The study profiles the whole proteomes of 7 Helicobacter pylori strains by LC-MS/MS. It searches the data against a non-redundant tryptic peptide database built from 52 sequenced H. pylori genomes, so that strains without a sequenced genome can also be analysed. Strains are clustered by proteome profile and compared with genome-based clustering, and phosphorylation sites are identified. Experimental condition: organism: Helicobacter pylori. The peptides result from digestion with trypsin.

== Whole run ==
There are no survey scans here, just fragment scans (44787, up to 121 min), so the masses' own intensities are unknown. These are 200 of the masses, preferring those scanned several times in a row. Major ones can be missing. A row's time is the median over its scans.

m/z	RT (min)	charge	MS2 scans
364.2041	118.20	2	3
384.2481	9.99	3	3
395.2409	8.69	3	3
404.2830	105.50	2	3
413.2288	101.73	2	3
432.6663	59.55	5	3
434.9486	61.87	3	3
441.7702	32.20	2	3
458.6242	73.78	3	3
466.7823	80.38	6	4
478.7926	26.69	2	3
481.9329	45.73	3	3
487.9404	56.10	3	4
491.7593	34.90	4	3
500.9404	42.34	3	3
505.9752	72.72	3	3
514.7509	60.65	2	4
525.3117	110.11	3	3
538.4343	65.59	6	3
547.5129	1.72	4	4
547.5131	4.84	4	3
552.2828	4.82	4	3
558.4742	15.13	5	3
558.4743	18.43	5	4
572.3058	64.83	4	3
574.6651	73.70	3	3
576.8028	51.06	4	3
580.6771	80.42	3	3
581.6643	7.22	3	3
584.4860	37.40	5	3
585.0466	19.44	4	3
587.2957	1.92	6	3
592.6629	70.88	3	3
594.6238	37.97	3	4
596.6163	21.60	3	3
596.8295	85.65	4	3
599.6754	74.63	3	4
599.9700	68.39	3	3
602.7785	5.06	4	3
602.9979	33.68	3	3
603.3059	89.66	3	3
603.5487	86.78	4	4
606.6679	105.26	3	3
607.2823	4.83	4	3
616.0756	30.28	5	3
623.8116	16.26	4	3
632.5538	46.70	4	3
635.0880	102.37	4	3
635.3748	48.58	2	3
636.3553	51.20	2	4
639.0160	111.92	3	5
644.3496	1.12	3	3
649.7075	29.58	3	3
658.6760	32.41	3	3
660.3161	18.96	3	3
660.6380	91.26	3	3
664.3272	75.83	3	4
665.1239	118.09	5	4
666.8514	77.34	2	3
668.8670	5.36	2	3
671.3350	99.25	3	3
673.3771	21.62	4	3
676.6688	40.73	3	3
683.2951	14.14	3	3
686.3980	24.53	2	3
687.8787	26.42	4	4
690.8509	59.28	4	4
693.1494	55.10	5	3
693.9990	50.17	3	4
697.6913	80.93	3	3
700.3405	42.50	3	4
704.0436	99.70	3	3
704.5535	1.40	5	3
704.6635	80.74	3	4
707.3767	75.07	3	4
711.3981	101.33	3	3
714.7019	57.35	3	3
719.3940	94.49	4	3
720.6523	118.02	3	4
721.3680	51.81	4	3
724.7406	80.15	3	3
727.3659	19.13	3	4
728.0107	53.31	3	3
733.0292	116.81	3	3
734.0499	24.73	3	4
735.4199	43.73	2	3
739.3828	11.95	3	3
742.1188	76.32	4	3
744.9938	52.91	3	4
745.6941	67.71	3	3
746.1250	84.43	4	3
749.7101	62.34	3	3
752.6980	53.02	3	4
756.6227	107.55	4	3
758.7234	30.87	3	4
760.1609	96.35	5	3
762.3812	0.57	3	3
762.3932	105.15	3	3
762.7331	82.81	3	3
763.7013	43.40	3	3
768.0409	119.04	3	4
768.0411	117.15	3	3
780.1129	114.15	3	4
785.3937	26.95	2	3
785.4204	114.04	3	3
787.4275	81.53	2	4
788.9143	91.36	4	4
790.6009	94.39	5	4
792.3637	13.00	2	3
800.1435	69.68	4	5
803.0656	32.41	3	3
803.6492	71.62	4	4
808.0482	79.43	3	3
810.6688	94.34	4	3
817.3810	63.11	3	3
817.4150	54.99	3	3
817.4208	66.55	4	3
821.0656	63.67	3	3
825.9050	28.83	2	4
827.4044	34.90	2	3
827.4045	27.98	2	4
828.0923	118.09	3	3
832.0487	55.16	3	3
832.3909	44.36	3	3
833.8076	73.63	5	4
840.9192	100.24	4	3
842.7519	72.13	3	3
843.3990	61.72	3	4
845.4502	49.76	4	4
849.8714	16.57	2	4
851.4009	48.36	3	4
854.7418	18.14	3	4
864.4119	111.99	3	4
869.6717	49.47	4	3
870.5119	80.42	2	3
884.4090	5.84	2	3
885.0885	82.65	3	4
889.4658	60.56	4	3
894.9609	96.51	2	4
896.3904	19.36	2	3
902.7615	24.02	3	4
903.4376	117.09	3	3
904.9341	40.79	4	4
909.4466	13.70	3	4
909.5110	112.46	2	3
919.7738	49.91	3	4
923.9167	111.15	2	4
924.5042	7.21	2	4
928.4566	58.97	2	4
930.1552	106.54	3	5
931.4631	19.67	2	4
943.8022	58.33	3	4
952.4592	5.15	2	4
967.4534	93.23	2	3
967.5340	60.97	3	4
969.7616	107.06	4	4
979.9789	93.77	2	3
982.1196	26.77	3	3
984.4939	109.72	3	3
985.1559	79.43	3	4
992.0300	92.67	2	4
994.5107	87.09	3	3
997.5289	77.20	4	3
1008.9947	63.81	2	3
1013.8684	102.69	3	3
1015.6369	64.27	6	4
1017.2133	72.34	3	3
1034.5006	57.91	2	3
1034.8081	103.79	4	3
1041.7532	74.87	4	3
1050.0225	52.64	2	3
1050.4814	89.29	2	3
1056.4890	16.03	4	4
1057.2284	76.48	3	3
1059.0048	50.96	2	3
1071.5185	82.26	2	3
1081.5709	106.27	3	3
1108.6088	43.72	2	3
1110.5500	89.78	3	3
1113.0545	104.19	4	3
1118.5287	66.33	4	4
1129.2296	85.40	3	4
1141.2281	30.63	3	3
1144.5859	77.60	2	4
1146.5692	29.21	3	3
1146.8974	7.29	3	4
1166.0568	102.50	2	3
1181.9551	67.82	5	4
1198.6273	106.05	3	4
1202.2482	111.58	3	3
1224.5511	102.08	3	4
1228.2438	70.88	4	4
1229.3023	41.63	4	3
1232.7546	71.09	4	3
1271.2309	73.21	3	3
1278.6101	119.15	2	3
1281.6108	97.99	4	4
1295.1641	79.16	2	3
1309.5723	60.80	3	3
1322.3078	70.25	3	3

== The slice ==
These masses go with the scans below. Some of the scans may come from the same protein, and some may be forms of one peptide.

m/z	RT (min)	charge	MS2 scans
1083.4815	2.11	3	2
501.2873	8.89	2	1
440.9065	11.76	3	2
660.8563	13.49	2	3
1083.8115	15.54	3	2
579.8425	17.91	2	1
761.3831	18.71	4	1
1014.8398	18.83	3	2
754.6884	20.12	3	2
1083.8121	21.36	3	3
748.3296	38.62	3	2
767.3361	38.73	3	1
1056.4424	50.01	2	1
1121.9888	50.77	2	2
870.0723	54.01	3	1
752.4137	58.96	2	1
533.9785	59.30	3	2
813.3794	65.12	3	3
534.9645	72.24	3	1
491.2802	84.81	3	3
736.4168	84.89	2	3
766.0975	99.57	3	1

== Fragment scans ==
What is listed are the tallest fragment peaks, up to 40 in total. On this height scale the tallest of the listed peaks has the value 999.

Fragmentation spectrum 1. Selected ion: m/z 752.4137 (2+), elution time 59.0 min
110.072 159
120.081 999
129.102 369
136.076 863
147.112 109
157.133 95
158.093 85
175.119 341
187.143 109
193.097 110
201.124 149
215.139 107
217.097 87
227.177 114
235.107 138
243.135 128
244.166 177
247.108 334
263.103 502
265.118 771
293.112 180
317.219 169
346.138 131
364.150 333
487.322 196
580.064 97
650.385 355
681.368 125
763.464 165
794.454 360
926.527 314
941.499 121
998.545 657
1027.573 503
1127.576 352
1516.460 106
Peak identities: y1 147.112, y3 317.219, y5 487.322, y6 650.385, y7 763.464, y8 926.527, y9 1027.573, b2 293.112, b3 364.150, y1-H2O 129.102, b3-H2O 346.138, a2 265.118, internal-LT-CO 187.143, internal-LT 215.139, internal-YA 235.107, Y immonium 136.076
ID: EYALTYIYGIGLK, probability 90%
From: Small ribosomal subunit protein uS13 (rpsM, P56020)

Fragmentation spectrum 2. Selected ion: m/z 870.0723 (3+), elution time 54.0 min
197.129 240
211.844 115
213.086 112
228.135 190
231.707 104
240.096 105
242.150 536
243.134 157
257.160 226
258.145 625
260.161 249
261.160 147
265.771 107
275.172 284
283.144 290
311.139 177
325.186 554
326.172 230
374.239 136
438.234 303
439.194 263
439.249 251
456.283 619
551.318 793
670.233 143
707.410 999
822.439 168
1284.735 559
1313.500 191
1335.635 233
Peak identities: y2 275.172, y3 438.234, y4 551.318, y6 707.410, b2 311.139, b3 439.194, y2-H2O 257.160, y2-NH3 258.145, y12-NH3 1335.635, a2 283.144, internal-NL 228.135
ID: YFQMAC[+57.0215]DGGILGSC[+57.0215]NNLGVLYQK, probability 90%
From: Beta-lactamase (HG562_03760, A0AAE7P6S6)

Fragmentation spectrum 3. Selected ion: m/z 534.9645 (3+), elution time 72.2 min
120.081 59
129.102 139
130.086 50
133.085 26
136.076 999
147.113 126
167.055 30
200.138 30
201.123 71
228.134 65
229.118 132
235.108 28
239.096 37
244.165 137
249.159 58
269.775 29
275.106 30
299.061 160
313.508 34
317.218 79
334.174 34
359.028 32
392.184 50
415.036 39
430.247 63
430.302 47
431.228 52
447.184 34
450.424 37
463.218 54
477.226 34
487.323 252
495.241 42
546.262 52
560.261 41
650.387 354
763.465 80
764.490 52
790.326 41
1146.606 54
Relative to scan 1, the neutral mass is about 99.06 Da heavier. Recurring here: scan 1's y1, y3, y5, y6 and y7. Moved by the same mass: that scan's b3 to 463.218 (b4 here).
Peak identities: y1 147.113, y3 317.218, y4 430.302, y5 487.323, y5++ 244.165, y6 650.387, y7 763.465, b2 229.118, b3 392.184, b4 463.218, y1-H2O 129.102, y1-NH3 130.086, a2 201.123, internal-GIG 228.134, internal-YA 235.108, internal-IYG 334.174, internal-EYAL 477.226, Y immonium 136.076
ID: VEYALTYIYGIGLK, probability 99%
From: Small ribosomal subunit protein uS13 (rpsM, P56020)

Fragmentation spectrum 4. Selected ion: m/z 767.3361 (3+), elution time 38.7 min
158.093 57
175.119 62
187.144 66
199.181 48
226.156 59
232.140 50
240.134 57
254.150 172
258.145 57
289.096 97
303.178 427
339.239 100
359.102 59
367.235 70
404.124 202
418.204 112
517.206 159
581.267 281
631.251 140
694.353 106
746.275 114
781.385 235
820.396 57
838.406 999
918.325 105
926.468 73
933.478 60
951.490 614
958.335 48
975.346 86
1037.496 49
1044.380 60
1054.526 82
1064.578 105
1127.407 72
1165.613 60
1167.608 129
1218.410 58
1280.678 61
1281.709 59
Peak identities: y1 175.119, y2 232.140, y3 303.178, y4 418.204, y5 581.267, y6 694.353, y7 781.385, y8 838.406, y9 951.490, y10 1064.578, y11 1165.613, b2 289.096, b3 404.124, b4 517.206, b5 631.251, b6 746.275, b8 918.325, b9 975.346, y1-NH3 158.093, y8-H2O 820.396, y9-H2O 933.478, b11-H2O 1218.410, internal-LGS-H2O 240.134, internal-LGS 258.145
ID: [+57.0215]-AC[+57.0215]DLNDGDGC[+57.0215]TILGSLYDAGR, probability 90%
From: Beta-lactamase (BB468_06495, A0AB36S2R5)

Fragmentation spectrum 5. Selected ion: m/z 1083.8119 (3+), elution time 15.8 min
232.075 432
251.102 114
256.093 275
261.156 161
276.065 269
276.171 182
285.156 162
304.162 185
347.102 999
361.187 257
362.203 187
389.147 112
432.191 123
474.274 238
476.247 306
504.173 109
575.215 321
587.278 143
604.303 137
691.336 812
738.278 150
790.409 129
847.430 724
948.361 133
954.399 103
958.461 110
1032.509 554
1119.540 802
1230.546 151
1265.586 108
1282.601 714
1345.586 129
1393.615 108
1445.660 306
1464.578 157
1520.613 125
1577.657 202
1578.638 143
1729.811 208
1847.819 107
Peak identities: y2 261.156, y3 362.203, y4 476.247, y5 604.303, y6 691.336, y7 790.409, y8 847.430, y10 1032.509, y11 1119.540, y12 1282.601, y13 1445.660, y16 1729.811, b2 232.075, b3 347.102, b5 575.215, b6 738.278, b13 1520.613, y5-NH3 587.278, y9-NH3 958.461, y12-NH3 1265.586, internal-YS 251.102, internal-C[+57.0215]D 276.065, internal-LGN 285.156, internal-C[+57.0215]DL 389.147, internal-C[+57.0215]DLD 504.173
ID: AC[+57.0215]DLDYSN[+0.9840]GC[+57.0215]HLLGNLYYSGQGVSQNTNK, probability 90%
From: Beta-lactamase (BB468_06495, A0AB36S2R5)

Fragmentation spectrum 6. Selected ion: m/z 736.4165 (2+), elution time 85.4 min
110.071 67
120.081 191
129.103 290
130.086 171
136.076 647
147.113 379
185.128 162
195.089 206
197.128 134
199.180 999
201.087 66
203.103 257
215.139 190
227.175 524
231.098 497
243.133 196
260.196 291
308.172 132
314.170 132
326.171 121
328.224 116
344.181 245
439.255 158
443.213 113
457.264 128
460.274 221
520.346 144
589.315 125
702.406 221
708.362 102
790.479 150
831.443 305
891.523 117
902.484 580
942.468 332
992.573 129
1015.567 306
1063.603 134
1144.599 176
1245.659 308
Peak identities: y1 147.113, y2 260.196, y4 460.274, y5 589.315, y6 702.406, y7 831.443, y8 902.484, y9 1015.567, y10 1144.599, y11 1245.659, b2 227.175, b3 328.224, b4 457.264, y1-H2O 129.103, y1-NH3 130.086, b4-H2O 439.255, a2 199.180, internal-LA 185.128, internal-LT-H2O 197.128, internal-AE 201.087, internal-TE-CO 203.103, internal-LT 215.139, internal-TE 231.098, internal-EL 243.133, internal-ELA 314.170, internal-LTE-H2O 326.171, internal-LTE 344.181, internal-ELAE 443.213
ID: LLTELAELEAEIK, probability 50% / LLTELAEIEAEIK, probability 50%
From: Ribbon-helix-helix protein CopG domain-containing protein (B0X41_04900, A0AB36KF63)

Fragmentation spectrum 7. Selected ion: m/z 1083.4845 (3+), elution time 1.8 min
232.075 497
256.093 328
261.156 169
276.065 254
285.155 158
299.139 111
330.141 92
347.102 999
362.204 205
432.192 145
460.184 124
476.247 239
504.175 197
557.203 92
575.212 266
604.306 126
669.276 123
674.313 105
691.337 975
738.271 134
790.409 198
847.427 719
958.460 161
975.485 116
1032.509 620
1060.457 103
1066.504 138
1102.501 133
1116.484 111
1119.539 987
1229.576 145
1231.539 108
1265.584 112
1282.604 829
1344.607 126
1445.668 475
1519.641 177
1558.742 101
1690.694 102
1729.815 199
Relative to scan 5, the neutral mass is about 0.98 Da lighter. Shared peaks include scan 5's y6, y7, y8, y10, y11, y12, y13 and y16. Shifted by that mass: scan 5's b13 to 1519.641.
Peak identities: y2 261.156, y3 362.204, y4 476.247, y5 604.306, y6 691.337, y7 790.409, y8 847.427, y9 975.485, y10 1032.509, y11 1119.539, y12 1282.604, y13 1445.668, y14 1558.742, y16 1729.815, b2 232.075, b3 347.102, b4 460.184, b5 575.212, b6 738.271, b13 1519.641, b15 1690.694, y6-NH3 674.313, y9-NH3 958.460, y12-NH3 1265.584, b5-H2O 557.203, a4 432.192, internal-C[+57.0215]D 276.065, internal-LGN 285.155, internal-SQN 330.141, internal-C[+57.0215]DLD 504.175
ID: AC[+57.0215]DLDYSNGC[+57.0215]HLLGNLYYSGQGVSQNTNK, probability 99%
From: Beta-lactamase (BB468_06495, A0AB36S2R5)

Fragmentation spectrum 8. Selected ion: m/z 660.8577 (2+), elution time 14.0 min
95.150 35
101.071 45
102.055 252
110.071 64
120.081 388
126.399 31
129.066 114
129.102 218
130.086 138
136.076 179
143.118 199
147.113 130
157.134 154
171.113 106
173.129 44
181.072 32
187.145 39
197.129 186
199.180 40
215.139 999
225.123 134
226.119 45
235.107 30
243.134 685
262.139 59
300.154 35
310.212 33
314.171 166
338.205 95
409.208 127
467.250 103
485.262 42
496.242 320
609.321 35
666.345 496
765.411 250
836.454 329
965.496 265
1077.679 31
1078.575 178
Peak identities: y1 147.113, y2 262.139, y3 409.208, y4 496.242, y5 609.321, y6 666.345, y7 765.411, y8 836.454, y9 965.496, y10 1078.575, b2 243.134, b4 485.262, y1-H2O 129.102, y1-NH3 130.086, b2-H2O 225.123, b3-H2O 338.205, b4-H2O 467.250, a1 102.055, a2 215.139, internal-AV-CO 143.118, internal-AV 171.113, internal-SF 235.107, internal-EAV 300.154, internal-LEA 314.171, F immonium 120.081
ID: EILEAVGISFDK, probability 99%
From: Small ribosomal subunit protein uS13 (rpsM, P56020)

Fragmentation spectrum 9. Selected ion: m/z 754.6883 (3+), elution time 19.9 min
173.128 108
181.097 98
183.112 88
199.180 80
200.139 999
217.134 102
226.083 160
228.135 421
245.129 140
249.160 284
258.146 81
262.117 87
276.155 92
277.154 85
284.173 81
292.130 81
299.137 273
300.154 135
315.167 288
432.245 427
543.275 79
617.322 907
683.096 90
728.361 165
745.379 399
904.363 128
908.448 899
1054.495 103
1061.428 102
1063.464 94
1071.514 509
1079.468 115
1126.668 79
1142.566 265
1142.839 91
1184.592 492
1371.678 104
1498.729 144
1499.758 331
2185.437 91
Peak identities: y2 276.155, y4 432.245, y6 617.322, y7 745.379, y8 908.448, y9 1071.514, y10 1184.592, y2-H2O 258.146, y5-NH3 543.275, y7-NH3 728.361, y9-NH3 1054.495, b2-H2O 226.083, b8-H2O 904.363, b10-NH3 1061.428, internal-NL-CO 200.139, internal-NL 228.135, internal-LY-CO 249.160, internal-FN 262.117, internal-LY 277.154, internal-YQ 292.130
ID: ENSGC[+57.0215]FNLGVLYYQGQGVEK, probability 90%
From: Beta-lactamase (BB468_06495, A0AB36S2R5)

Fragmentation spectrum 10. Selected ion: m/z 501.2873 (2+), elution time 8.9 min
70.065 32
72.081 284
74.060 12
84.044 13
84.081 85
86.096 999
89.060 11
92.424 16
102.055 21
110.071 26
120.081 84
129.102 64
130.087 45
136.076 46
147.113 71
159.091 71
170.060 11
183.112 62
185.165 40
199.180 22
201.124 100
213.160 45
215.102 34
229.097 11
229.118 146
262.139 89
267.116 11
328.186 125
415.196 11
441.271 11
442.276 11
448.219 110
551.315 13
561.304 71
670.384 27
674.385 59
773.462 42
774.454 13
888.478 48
Peak identities: y1 147.113, y2 262.139, y3 448.219, y4 561.304, y5 674.385, y6 773.462, y7 888.478, b2 229.118, b3 328.186, b4 441.271, y1-H2O 129.102, y1-NH3 130.087, a2 201.124, internal-VL-CO 185.165, internal-VL 213.160, internal-DV 215.102, internal-LWD 415.196, V immonium 72.081, K-NH3 immonium 84.081, L/I immonium 86.096, W immonium 159.091, y6 isotope 774.454
ID: IDVLLWDK, probability 99%
From: DNA 3'-5' helicase (F7218_02680, A0A7K1NZC2)

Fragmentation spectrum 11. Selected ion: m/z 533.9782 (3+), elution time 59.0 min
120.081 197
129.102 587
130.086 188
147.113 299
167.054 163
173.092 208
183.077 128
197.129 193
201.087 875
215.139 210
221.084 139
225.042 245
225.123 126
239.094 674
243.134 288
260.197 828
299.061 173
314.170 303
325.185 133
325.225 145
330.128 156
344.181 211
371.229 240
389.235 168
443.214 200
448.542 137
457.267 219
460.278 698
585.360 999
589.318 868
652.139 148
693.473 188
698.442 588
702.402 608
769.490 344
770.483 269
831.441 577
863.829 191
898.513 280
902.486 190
Peak identities: y1 147.113, y2 260.197, y3 389.235, y4 460.278, y5 589.318, y6 702.402, y7 831.441, y8 902.486, b5 585.360, b6 698.442, b7 769.490, b8 898.513, y1-H2O 129.102, y1-NH3 130.086, y3-H2O 371.229, internal-AE-CO 173.092, internal-AE-H2O 183.077, internal-LT-H2O 197.129, internal-AE 201.087, internal-LT 215.139, internal-EL-H2O 225.123, internal-EL 243.134, internal-ELA 314.170, internal-EAE 330.128, internal-LTE 344.181, internal-ELAE 443.214, internal-LLTE 457.267, b7 isotope 770.483
ID: KLLTELAELEAEIK, probability 50% / KLLTELAEIEAEIK, probability 50%
From: Ribbon-helix-helix protein CopG domain-containing protein (B0X41_04900, A0AB36KF63)

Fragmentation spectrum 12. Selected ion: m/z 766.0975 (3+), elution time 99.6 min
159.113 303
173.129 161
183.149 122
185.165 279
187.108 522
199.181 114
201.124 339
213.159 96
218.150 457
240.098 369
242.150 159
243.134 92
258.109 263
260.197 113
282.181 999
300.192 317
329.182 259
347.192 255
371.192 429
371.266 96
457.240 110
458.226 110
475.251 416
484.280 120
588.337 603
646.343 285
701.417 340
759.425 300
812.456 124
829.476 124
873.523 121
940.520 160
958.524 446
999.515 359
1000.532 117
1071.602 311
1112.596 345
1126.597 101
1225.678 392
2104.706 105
Peak identities: y2 218.150, y3 347.192, y4 475.251, y5 588.337, y6 701.417, y7 829.476, y8 958.524, y9 1071.602, b2 187.108, b3 300.192, b9 999.515, b10 1112.596, b11 1225.678, y2-NH3 201.124, y3-H2O 329.182, y4-H2O 457.240, y4-NH3 458.226, y7-NH3 812.456, y8-H2O 940.520, b3-H2O 282.181, a2 159.113, internal-LV-CO 185.165, internal-LV 213.159, internal-EQ-H2O 240.098, internal-QI 242.150, internal-EL 243.134, internal-EQ 258.109, internal-LEQ 371.192, internal-LLEQ 484.280, b9 isotope 1000.532
ID: VSLVADERELLLEQILQEAK, probability 99%
From: DNA 3'-5' helicase (F7218_02680, A0A7K1NZC2)

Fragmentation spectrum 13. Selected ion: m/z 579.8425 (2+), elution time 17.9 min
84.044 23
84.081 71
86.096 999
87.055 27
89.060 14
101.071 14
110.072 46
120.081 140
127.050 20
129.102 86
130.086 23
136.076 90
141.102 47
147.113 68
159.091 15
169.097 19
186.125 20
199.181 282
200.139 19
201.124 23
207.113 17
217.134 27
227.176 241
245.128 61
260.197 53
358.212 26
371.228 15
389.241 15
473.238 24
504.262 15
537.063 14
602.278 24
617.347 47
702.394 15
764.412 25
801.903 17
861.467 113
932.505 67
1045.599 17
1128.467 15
Peak identities: y1 147.113, y2 260.197, y3 389.241, y4 504.262, y5 617.347, y6 764.412, y7 861.467, y8 932.505, y9 1045.599, b2 227.176, y1-H2O 129.102, y1-NH3 130.086, y3-H2O 371.228, a2 199.181, internal-AP-CO 141.102, internal-AP 169.097, internal-PF-CO 217.134, internal-PF 245.128, internal-PFI 358.212, internal-PFID 473.238, internal-PFIDE 602.278, E-H2O immonium 84.044, K-NH3 immonium 84.081, L/I immonium 86.096, F immonium 120.081
ID: ILAPFIDEIK, probability 99%
From: DNA 3'-5' helicase (F7218_02680, A0A7K1NZC2)

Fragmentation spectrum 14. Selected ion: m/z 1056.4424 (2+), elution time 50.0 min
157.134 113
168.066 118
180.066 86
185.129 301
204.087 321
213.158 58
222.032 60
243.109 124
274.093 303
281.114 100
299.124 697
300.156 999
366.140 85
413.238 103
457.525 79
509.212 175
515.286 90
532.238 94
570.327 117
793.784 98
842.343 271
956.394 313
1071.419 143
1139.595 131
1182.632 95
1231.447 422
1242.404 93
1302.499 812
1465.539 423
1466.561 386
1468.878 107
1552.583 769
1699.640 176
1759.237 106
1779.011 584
Peak identities: y4 509.212, y7 842.343, y8 956.394, y9 1071.419, y10 1231.447, y11 1302.499, y12 1465.539, y13 1552.583, y14 1699.640, b2 185.129, b3 300.156, b4 413.238, a2 157.134, y12 isotope 1466.561
ID: ALDLFSYAC[+57.0215]DNGFESSC[+57.0215]R, probability 99%
From: Beta-lactamase (HG562_03760, A0AAE7P6S6)

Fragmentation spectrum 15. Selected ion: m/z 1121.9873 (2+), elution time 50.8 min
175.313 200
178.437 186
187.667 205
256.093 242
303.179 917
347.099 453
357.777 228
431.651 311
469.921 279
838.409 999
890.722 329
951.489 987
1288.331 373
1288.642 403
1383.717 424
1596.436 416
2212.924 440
Relative to scan 4, the neutral mass is about 57.03 Da lighter. Shared peaks include scan 4's y3, y8 and y9. Shifted by that mass: scan 4's b3 to 347.099.
Peak identities: y3 303.179, y8 838.409, y9 951.489, b3 347.099
ID: AC[+57.0215]DLNDGDGC[+57.0215]TILGSLYDAGR, probability 60%
From: Beta-lactamase (BB468_06495, A0AB36S2R5), if the peptide is right

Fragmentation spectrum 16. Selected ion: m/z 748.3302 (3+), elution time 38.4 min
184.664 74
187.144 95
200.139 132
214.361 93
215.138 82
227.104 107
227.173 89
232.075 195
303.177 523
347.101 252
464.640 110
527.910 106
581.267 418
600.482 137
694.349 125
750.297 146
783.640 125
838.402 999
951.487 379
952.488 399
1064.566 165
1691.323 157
Against scan 4, the neutral mass is about 57.02 Da lighter. The peaks in common include scan 4's y3, y5, y6, y8, y9 and y10. Moved by the same mass: scan 4's b2 to 232.075, b3 to 347.101.
Peak identities: y3 303.177, y5 581.267, y6 694.349, y8 838.402, y9 951.487, y10 1064.566, b2 232.075, b3 347.101, internal-TI-CO 187.144, internal-TI 215.138, internal-IL 227.173, y9 isotope 952.488
ID: AC[+57.0215]DLNDGDGC[+57.0215]TILGSLYDAGR, probability 90%
From: Beta-lactamase (BB468_06495, A0AB36S2R5)

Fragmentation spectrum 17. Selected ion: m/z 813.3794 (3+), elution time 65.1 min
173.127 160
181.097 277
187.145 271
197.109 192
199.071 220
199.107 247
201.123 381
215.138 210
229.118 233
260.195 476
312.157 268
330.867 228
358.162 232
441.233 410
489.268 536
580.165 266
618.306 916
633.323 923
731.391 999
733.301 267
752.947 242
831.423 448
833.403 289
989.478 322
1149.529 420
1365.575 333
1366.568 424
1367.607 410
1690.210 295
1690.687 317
Peak identities: y2 260.195, y4 489.268, y5 618.306, y6 731.391, y8 989.478, y11 1365.575, b5 633.323, b7 831.423, b14-NH3 1690.687, internal-PT-H2O 181.097, internal-TL-CO 187.145, internal-PT 199.107, internal-DL-CO 201.123, internal-TL 215.138, internal-DL 229.118, internal-DEI 358.162, internal-EIPT 441.233, y11 isotope 1366.568
ID: FKDEIPTLESEC[+57.0215]EEIENDLK, probability 90%
From: a variant or close relative of DNA 3'-5' helicase (F7218_02680, A0A7K1NZC2)

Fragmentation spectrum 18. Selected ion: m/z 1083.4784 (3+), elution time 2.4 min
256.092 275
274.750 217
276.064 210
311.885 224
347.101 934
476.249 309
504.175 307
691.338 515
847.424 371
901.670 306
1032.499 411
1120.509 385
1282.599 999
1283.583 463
The same precursor as scan 7. Shared peaks include that scan's b3, y4, y6, y8, y10 and y12.
Peak identities: y4 476.249, y6 691.338, y8 847.424, y10 1032.499, y12 1282.599, b3 347.101, internal-C[+57.0215]D 276.064, internal-C[+57.0215]DLD 504.175, y12 isotope 1283.583
ID: AC[+57.0215]DLDYSNGC[+57.0215]HLLGNLYYSGQGVSQNTNK, probability 60%
From: Beta-lactamase (BB468_06495, A0AB36S2R5), if the peptide is right

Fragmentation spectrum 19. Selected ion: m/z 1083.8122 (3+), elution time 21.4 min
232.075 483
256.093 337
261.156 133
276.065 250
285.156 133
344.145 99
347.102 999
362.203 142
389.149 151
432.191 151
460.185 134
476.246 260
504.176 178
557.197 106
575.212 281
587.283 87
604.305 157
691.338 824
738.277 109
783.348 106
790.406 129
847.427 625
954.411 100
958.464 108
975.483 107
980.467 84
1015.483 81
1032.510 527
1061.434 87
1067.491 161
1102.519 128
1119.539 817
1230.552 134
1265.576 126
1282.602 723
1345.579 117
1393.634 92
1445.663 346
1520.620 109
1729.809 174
Peak identities: y2 261.156, y3 362.203, y4 476.246, y5 604.305, y6 691.338, y7 790.406, y8 847.427, y9 975.483, y10 1032.510, y11 1119.539, y12 1282.602, y13 1445.663, y16 1729.809, b2 232.075, b3 347.102, b4 460.185, b5 575.212, b6 738.277, y5-NH3 587.283, y9-NH3 958.464, y10-NH3 1015.483, y11-NH3 1102.519, y12-NH3 1265.576, b5-H2O 557.197, a4 432.191, internal-C[+57.0215]D 276.065, internal-LGN 285.156, internal-DLD 344.145, internal-C[+57.0215]DL 389.149, internal-C[+57.0215]DLD 504.176
ID: AC[+57.0215]DLDYSNGC[+57.0215]HLLGNLYYSGQGVSQNTNK via the M+1 peak, probability 90%
From: Beta-lactamase (BB468_06495, A0AB36S2R5)

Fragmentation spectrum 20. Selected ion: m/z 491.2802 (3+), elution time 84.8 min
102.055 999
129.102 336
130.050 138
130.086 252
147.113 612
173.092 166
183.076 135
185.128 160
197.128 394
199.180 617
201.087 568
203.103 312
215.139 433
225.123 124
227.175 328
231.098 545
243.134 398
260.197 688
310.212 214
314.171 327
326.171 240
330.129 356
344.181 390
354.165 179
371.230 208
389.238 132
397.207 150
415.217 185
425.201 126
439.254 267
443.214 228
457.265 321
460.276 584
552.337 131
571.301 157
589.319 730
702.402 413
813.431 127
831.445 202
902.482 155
Peak identities: y1 147.113, y2 260.197, y3 389.238, y4 460.276, y5 589.319, y6 702.402, y7 831.445, y8 902.482, b2 227.175, b4 457.265, y1-H2O 129.102, y1-NH3 130.086, y3-H2O 371.230, y7-H2O 813.431, b3-H2O 310.212, b4-H2O 439.254, b5-H2O 552.337, a2 199.180, internal-AE-CO 173.092, internal-AE-H2O 183.076, internal-LA 185.128, internal-LT-H2O 197.128, internal-AE 201.087, internal-TE-CO 203.103, internal-LT 215.139, internal-EL-H2O 225.123, internal-TE 231.098, internal-EL 243.134, internal-ELA 314.171, internal-LTE-H2O 326.171, internal-EAE 330.129, internal-LTE 344.181, internal-TELA 415.217, internal-ELAE 443.214, E immonium 102.055
ID: LLTELAELEAEIK, probability 50% / LLTELAEIEAEIK, probability 50%
From: Ribbon-helix-helix protein CopG domain-containing protein (B0X41_04900, A0AB36KF63)

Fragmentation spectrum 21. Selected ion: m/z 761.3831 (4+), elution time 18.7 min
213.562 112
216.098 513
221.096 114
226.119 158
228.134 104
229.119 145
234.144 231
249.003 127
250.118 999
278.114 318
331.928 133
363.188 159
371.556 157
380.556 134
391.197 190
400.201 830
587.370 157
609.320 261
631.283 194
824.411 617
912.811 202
Peak identities: y2 234.144, y3 363.188, y5 609.320, y7 824.411, b2 278.114, b3 391.197, a2 250.118, internal-SQ 216.098, internal-NL 228.134, internal-VE 229.119
ID: NYLQENLSTIRPSTESSANLSQFVESK, probability 60%
From: a variant or close relative of DNA 3'-5' helicase (F7218_02680, A0A7K1NZC2), if the peptide is right

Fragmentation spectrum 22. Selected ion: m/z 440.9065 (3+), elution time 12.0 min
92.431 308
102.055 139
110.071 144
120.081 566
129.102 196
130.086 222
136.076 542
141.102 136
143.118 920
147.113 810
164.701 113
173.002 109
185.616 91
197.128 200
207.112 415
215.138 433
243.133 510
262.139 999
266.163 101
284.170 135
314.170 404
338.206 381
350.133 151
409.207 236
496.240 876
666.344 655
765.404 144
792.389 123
Same neutral mass as scan 8, at another charge, but 2 min earlier. The peaks in common include that scan's b2, y1, y2, y3, y4 and y6.
Peak identities: y1 147.113, y2 262.139, y3 409.207, y4 496.240, y6 666.344, b2 243.133, y1-H2O 129.102, y1-NH3 130.086, b3-H2O 338.206, a1 102.055, a2 215.138, internal-LEA 314.170, internal-SFD 350.133, F immonium 120.081
ID: EILEAVGISFDK, probability 99%
From: Small ribosomal subunit protein uS13 (rpsM, P56020)

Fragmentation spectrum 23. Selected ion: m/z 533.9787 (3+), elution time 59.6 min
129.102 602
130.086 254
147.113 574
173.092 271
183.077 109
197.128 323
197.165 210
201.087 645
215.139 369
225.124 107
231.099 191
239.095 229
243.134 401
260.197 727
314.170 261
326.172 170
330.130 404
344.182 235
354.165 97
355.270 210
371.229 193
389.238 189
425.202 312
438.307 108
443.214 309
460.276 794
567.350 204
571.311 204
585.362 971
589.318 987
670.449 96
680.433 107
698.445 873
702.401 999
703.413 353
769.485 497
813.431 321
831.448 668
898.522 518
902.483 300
Peak identities: y1 147.113, y2 260.197, y3 389.238, y4 460.276, y5 589.318, y6 702.401, y7 831.448, y8 902.483, b3 355.270, b5 585.362, b6 698.445, b7 769.485, b8 898.522, y1-H2O 129.102, y1-NH3 130.086, y3-H2O 371.229, y5-H2O 571.311, y7-H2O 813.431, b4-H2O 438.307, b5-H2O 567.350, b6-H2O 680.433, a6 670.449, internal-AE-CO 173.092, internal-AE-H2O 183.077, internal-LT-H2O 197.128, internal-AE 201.087, internal-LT 215.139, internal-EL-H2O 225.124, internal-TE 231.099, internal-EL 243.134, internal-ELA 314.170, internal-LTE-H2O 326.172, internal-EAE 330.130, internal-LTE 344.182, internal-ELAE 443.214, y6 isotope 703.413
ID: KLLTELAELEAEIK, probability 50% / KLLTELAEIEAEIK, probability 50%
From: Ribbon-helix-helix protein CopG domain-containing protein (B0X41_04900, A0AB36KF63)

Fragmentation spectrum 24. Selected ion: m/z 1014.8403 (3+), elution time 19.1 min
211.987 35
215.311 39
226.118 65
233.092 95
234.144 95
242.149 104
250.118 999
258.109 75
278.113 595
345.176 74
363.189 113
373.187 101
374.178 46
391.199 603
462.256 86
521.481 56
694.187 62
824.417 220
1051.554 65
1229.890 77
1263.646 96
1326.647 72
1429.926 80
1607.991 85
Peak identities: y2 234.144, y3 363.189, y4 462.256, y7 824.417, y9 1051.554, y24++ 1326.647, b2 278.113, b3 391.199, y3-H2O 345.176, b3-H2O 373.187, a2 250.118, internal-LQ 242.149, internal-QE 258.109
ID: NYLQENLSTIRPSTESSANLSQFVESK, probability 90%
From: a variant or close relative of DNA 3'-5' helicase (F7218_02680, A0A7K1NZC2)

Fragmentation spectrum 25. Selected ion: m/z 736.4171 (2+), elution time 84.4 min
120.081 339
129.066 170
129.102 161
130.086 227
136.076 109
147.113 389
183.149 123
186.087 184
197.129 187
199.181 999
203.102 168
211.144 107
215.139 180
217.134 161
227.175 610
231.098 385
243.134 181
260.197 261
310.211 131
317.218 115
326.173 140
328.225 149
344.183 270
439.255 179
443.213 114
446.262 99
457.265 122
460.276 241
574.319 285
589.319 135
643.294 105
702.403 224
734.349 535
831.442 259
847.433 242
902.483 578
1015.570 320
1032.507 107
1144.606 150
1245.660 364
Peak identities: y1 147.113, y2 260.197, y4 460.276, y5 589.319, y6 702.403, y7 831.442, y8 902.483, y9 1015.570, y10 1144.606, y11 1245.660, b2 227.175, b3 328.225, b4 457.265, y1-H2O 129.102, y1-NH3 130.086, b3-H2O 310.211, b4-H2O 439.255, a2 199.181, internal-LT-H2O 197.129, internal-TE-CO 203.102, internal-LT 215.139, internal-TE 231.098, internal-EL 243.134, internal-LTE-H2O 326.173, internal-LTE 344.183, internal-ELAE 443.213
ID: LLTELAELEAEIK, probability 50% / LLTELAEIEAEIK, probability 50%
From: Ribbon-helix-helix protein CopG domain-containing protein (B0X41_04900, A0AB36KF63)

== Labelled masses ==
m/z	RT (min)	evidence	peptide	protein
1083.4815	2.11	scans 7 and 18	AC[+57.0215]DLDYSNGC[+57.0215]HLLGNLYYSGQGVSQNTNK	Beta-lactamase (A0AB36S2R5)
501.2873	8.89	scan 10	IDVLLWDK	DNA 3'-5' helicase (A0A7K1NZC2)
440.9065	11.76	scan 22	EILEAVGISFDK	rpsM
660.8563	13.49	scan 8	EILEAVGISFDK	rpsM
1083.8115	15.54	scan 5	AC[+57.0215]DLDYSN[+0.9840]GC[+57.0215]HLLGNLYYSGQGVSQNTNK	Beta-lactamase (A0AB36S2R5)
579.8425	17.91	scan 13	ILAPFIDEIK	DNA 3'-5' helicase (A0A7K1NZC2)
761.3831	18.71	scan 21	NYLQENLSTIRPSTESSANLSQFVESK (uncertain)	a variant or close relative of DNA 3'-5' helicase (A0A7K1NZC2), if the peptide is right
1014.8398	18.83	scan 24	NYLQENLSTIRPSTESSANLSQFVESK	a variant or close relative of DNA 3'-5' helicase (A0A7K1NZC2)
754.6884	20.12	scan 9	ENSGC[+57.0215]FNLGVLYYQGQGVEK	Beta-lactamase (A0AB36S2R5)
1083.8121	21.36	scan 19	AC[+57.0215]DLDYSNGC[+57.0215]HLLGNLYYSGQGVSQNTNK via the M+1 peak	Beta-lactamase (A0AB36S2R5)
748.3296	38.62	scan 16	AC[+57.0215]DLNDGDGC[+57.0215]TILGSLYDAGR	Beta-lactamase (A0AB36S2R5)
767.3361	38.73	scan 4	[+57.0215]-AC[+57.0215]DLNDGDGC[+57.0215]TILGSLYDAGR	Beta-lactamase (A0AB36S2R5)
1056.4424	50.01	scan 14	ALDLFSYAC[+57.0215]DNGFESSC[+57.0215]R	Beta-lactamase (A0AAE7P6S6)
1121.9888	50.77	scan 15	AC[+57.0215]DLNDGDGC[+57.0215]TILGSLYDAGR (uncertain)	Beta-lactamase (A0AB36S2R5), if the peptide is right
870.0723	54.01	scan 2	YFQMAC[+57.0215]DGGILGSC[+57.0215]NNLGVLYQK	Beta-lactamase (A0AAE7P6S6)
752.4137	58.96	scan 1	EYALTYIYGIGLK	rpsM
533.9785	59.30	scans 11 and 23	KLLTELAELEAEIK (I or L uncertain)	Ribbon-helix-helix protein CopG domain-containing protein (A0AB36KF63)
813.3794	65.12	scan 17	FKDEIPTLESEC[+57.0215]EEIENDLK	a variant or close relative of DNA 3'-5' helicase (A0A7K1NZC2)
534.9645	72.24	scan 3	VEYALTYIYGIGLK	rpsM
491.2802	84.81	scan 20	LLTELAELEAEIK (I or L uncertain)	Ribbon-helix-helix protein CopG domain-containing protein (A0AB36KF63)
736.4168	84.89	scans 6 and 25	LLTELAELEAEIK (I or L uncertain)	Ribbon-helix-helix protein CopG domain-containing protein (A0AB36KF63)
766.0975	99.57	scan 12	VSLVADERELLLEQILQEAK	DNA 3'-5' helicase (A0A7K1NZC2)

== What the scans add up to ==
- Scans 1, 3, 8 and 22: 3 peptides of Small ribosomal subunit protein uS13 (rpsM, P56020). These scans cover residues 15-28 and 32-43 of its 120 residues.
- Scans 2 and 14: 2 peptides of Beta-lactamase (HG562_03760, A0AAE7P6S6). These scans cover residues 273-295 and 306-323 of its 352 residues.
- Scans 4, 5, 7, 9, 16 and 19: 3 peptides of Beta-lactamase (BB468_06495, A0AB36S2R5). These scans cover residues 60-79, 91-119 and 163-183 of its 290 residues. Scans 15 and 18 may belong here too.
- Scans 6, 11, 20, 23 and 25: 2 peptides of Ribbon-helix-helix protein CopG domain-containing protein (B0X41_04900, A0AB36KF63). These scans cover residues 20-33 of its 111 residues.
- Scans 10, 12, 13, 17 and 24: 5 peptides of DNA 3'-5' helicase (F7218_02680, A0A7K1NZC2) or of its close relatives. Scan 21 may belong here too.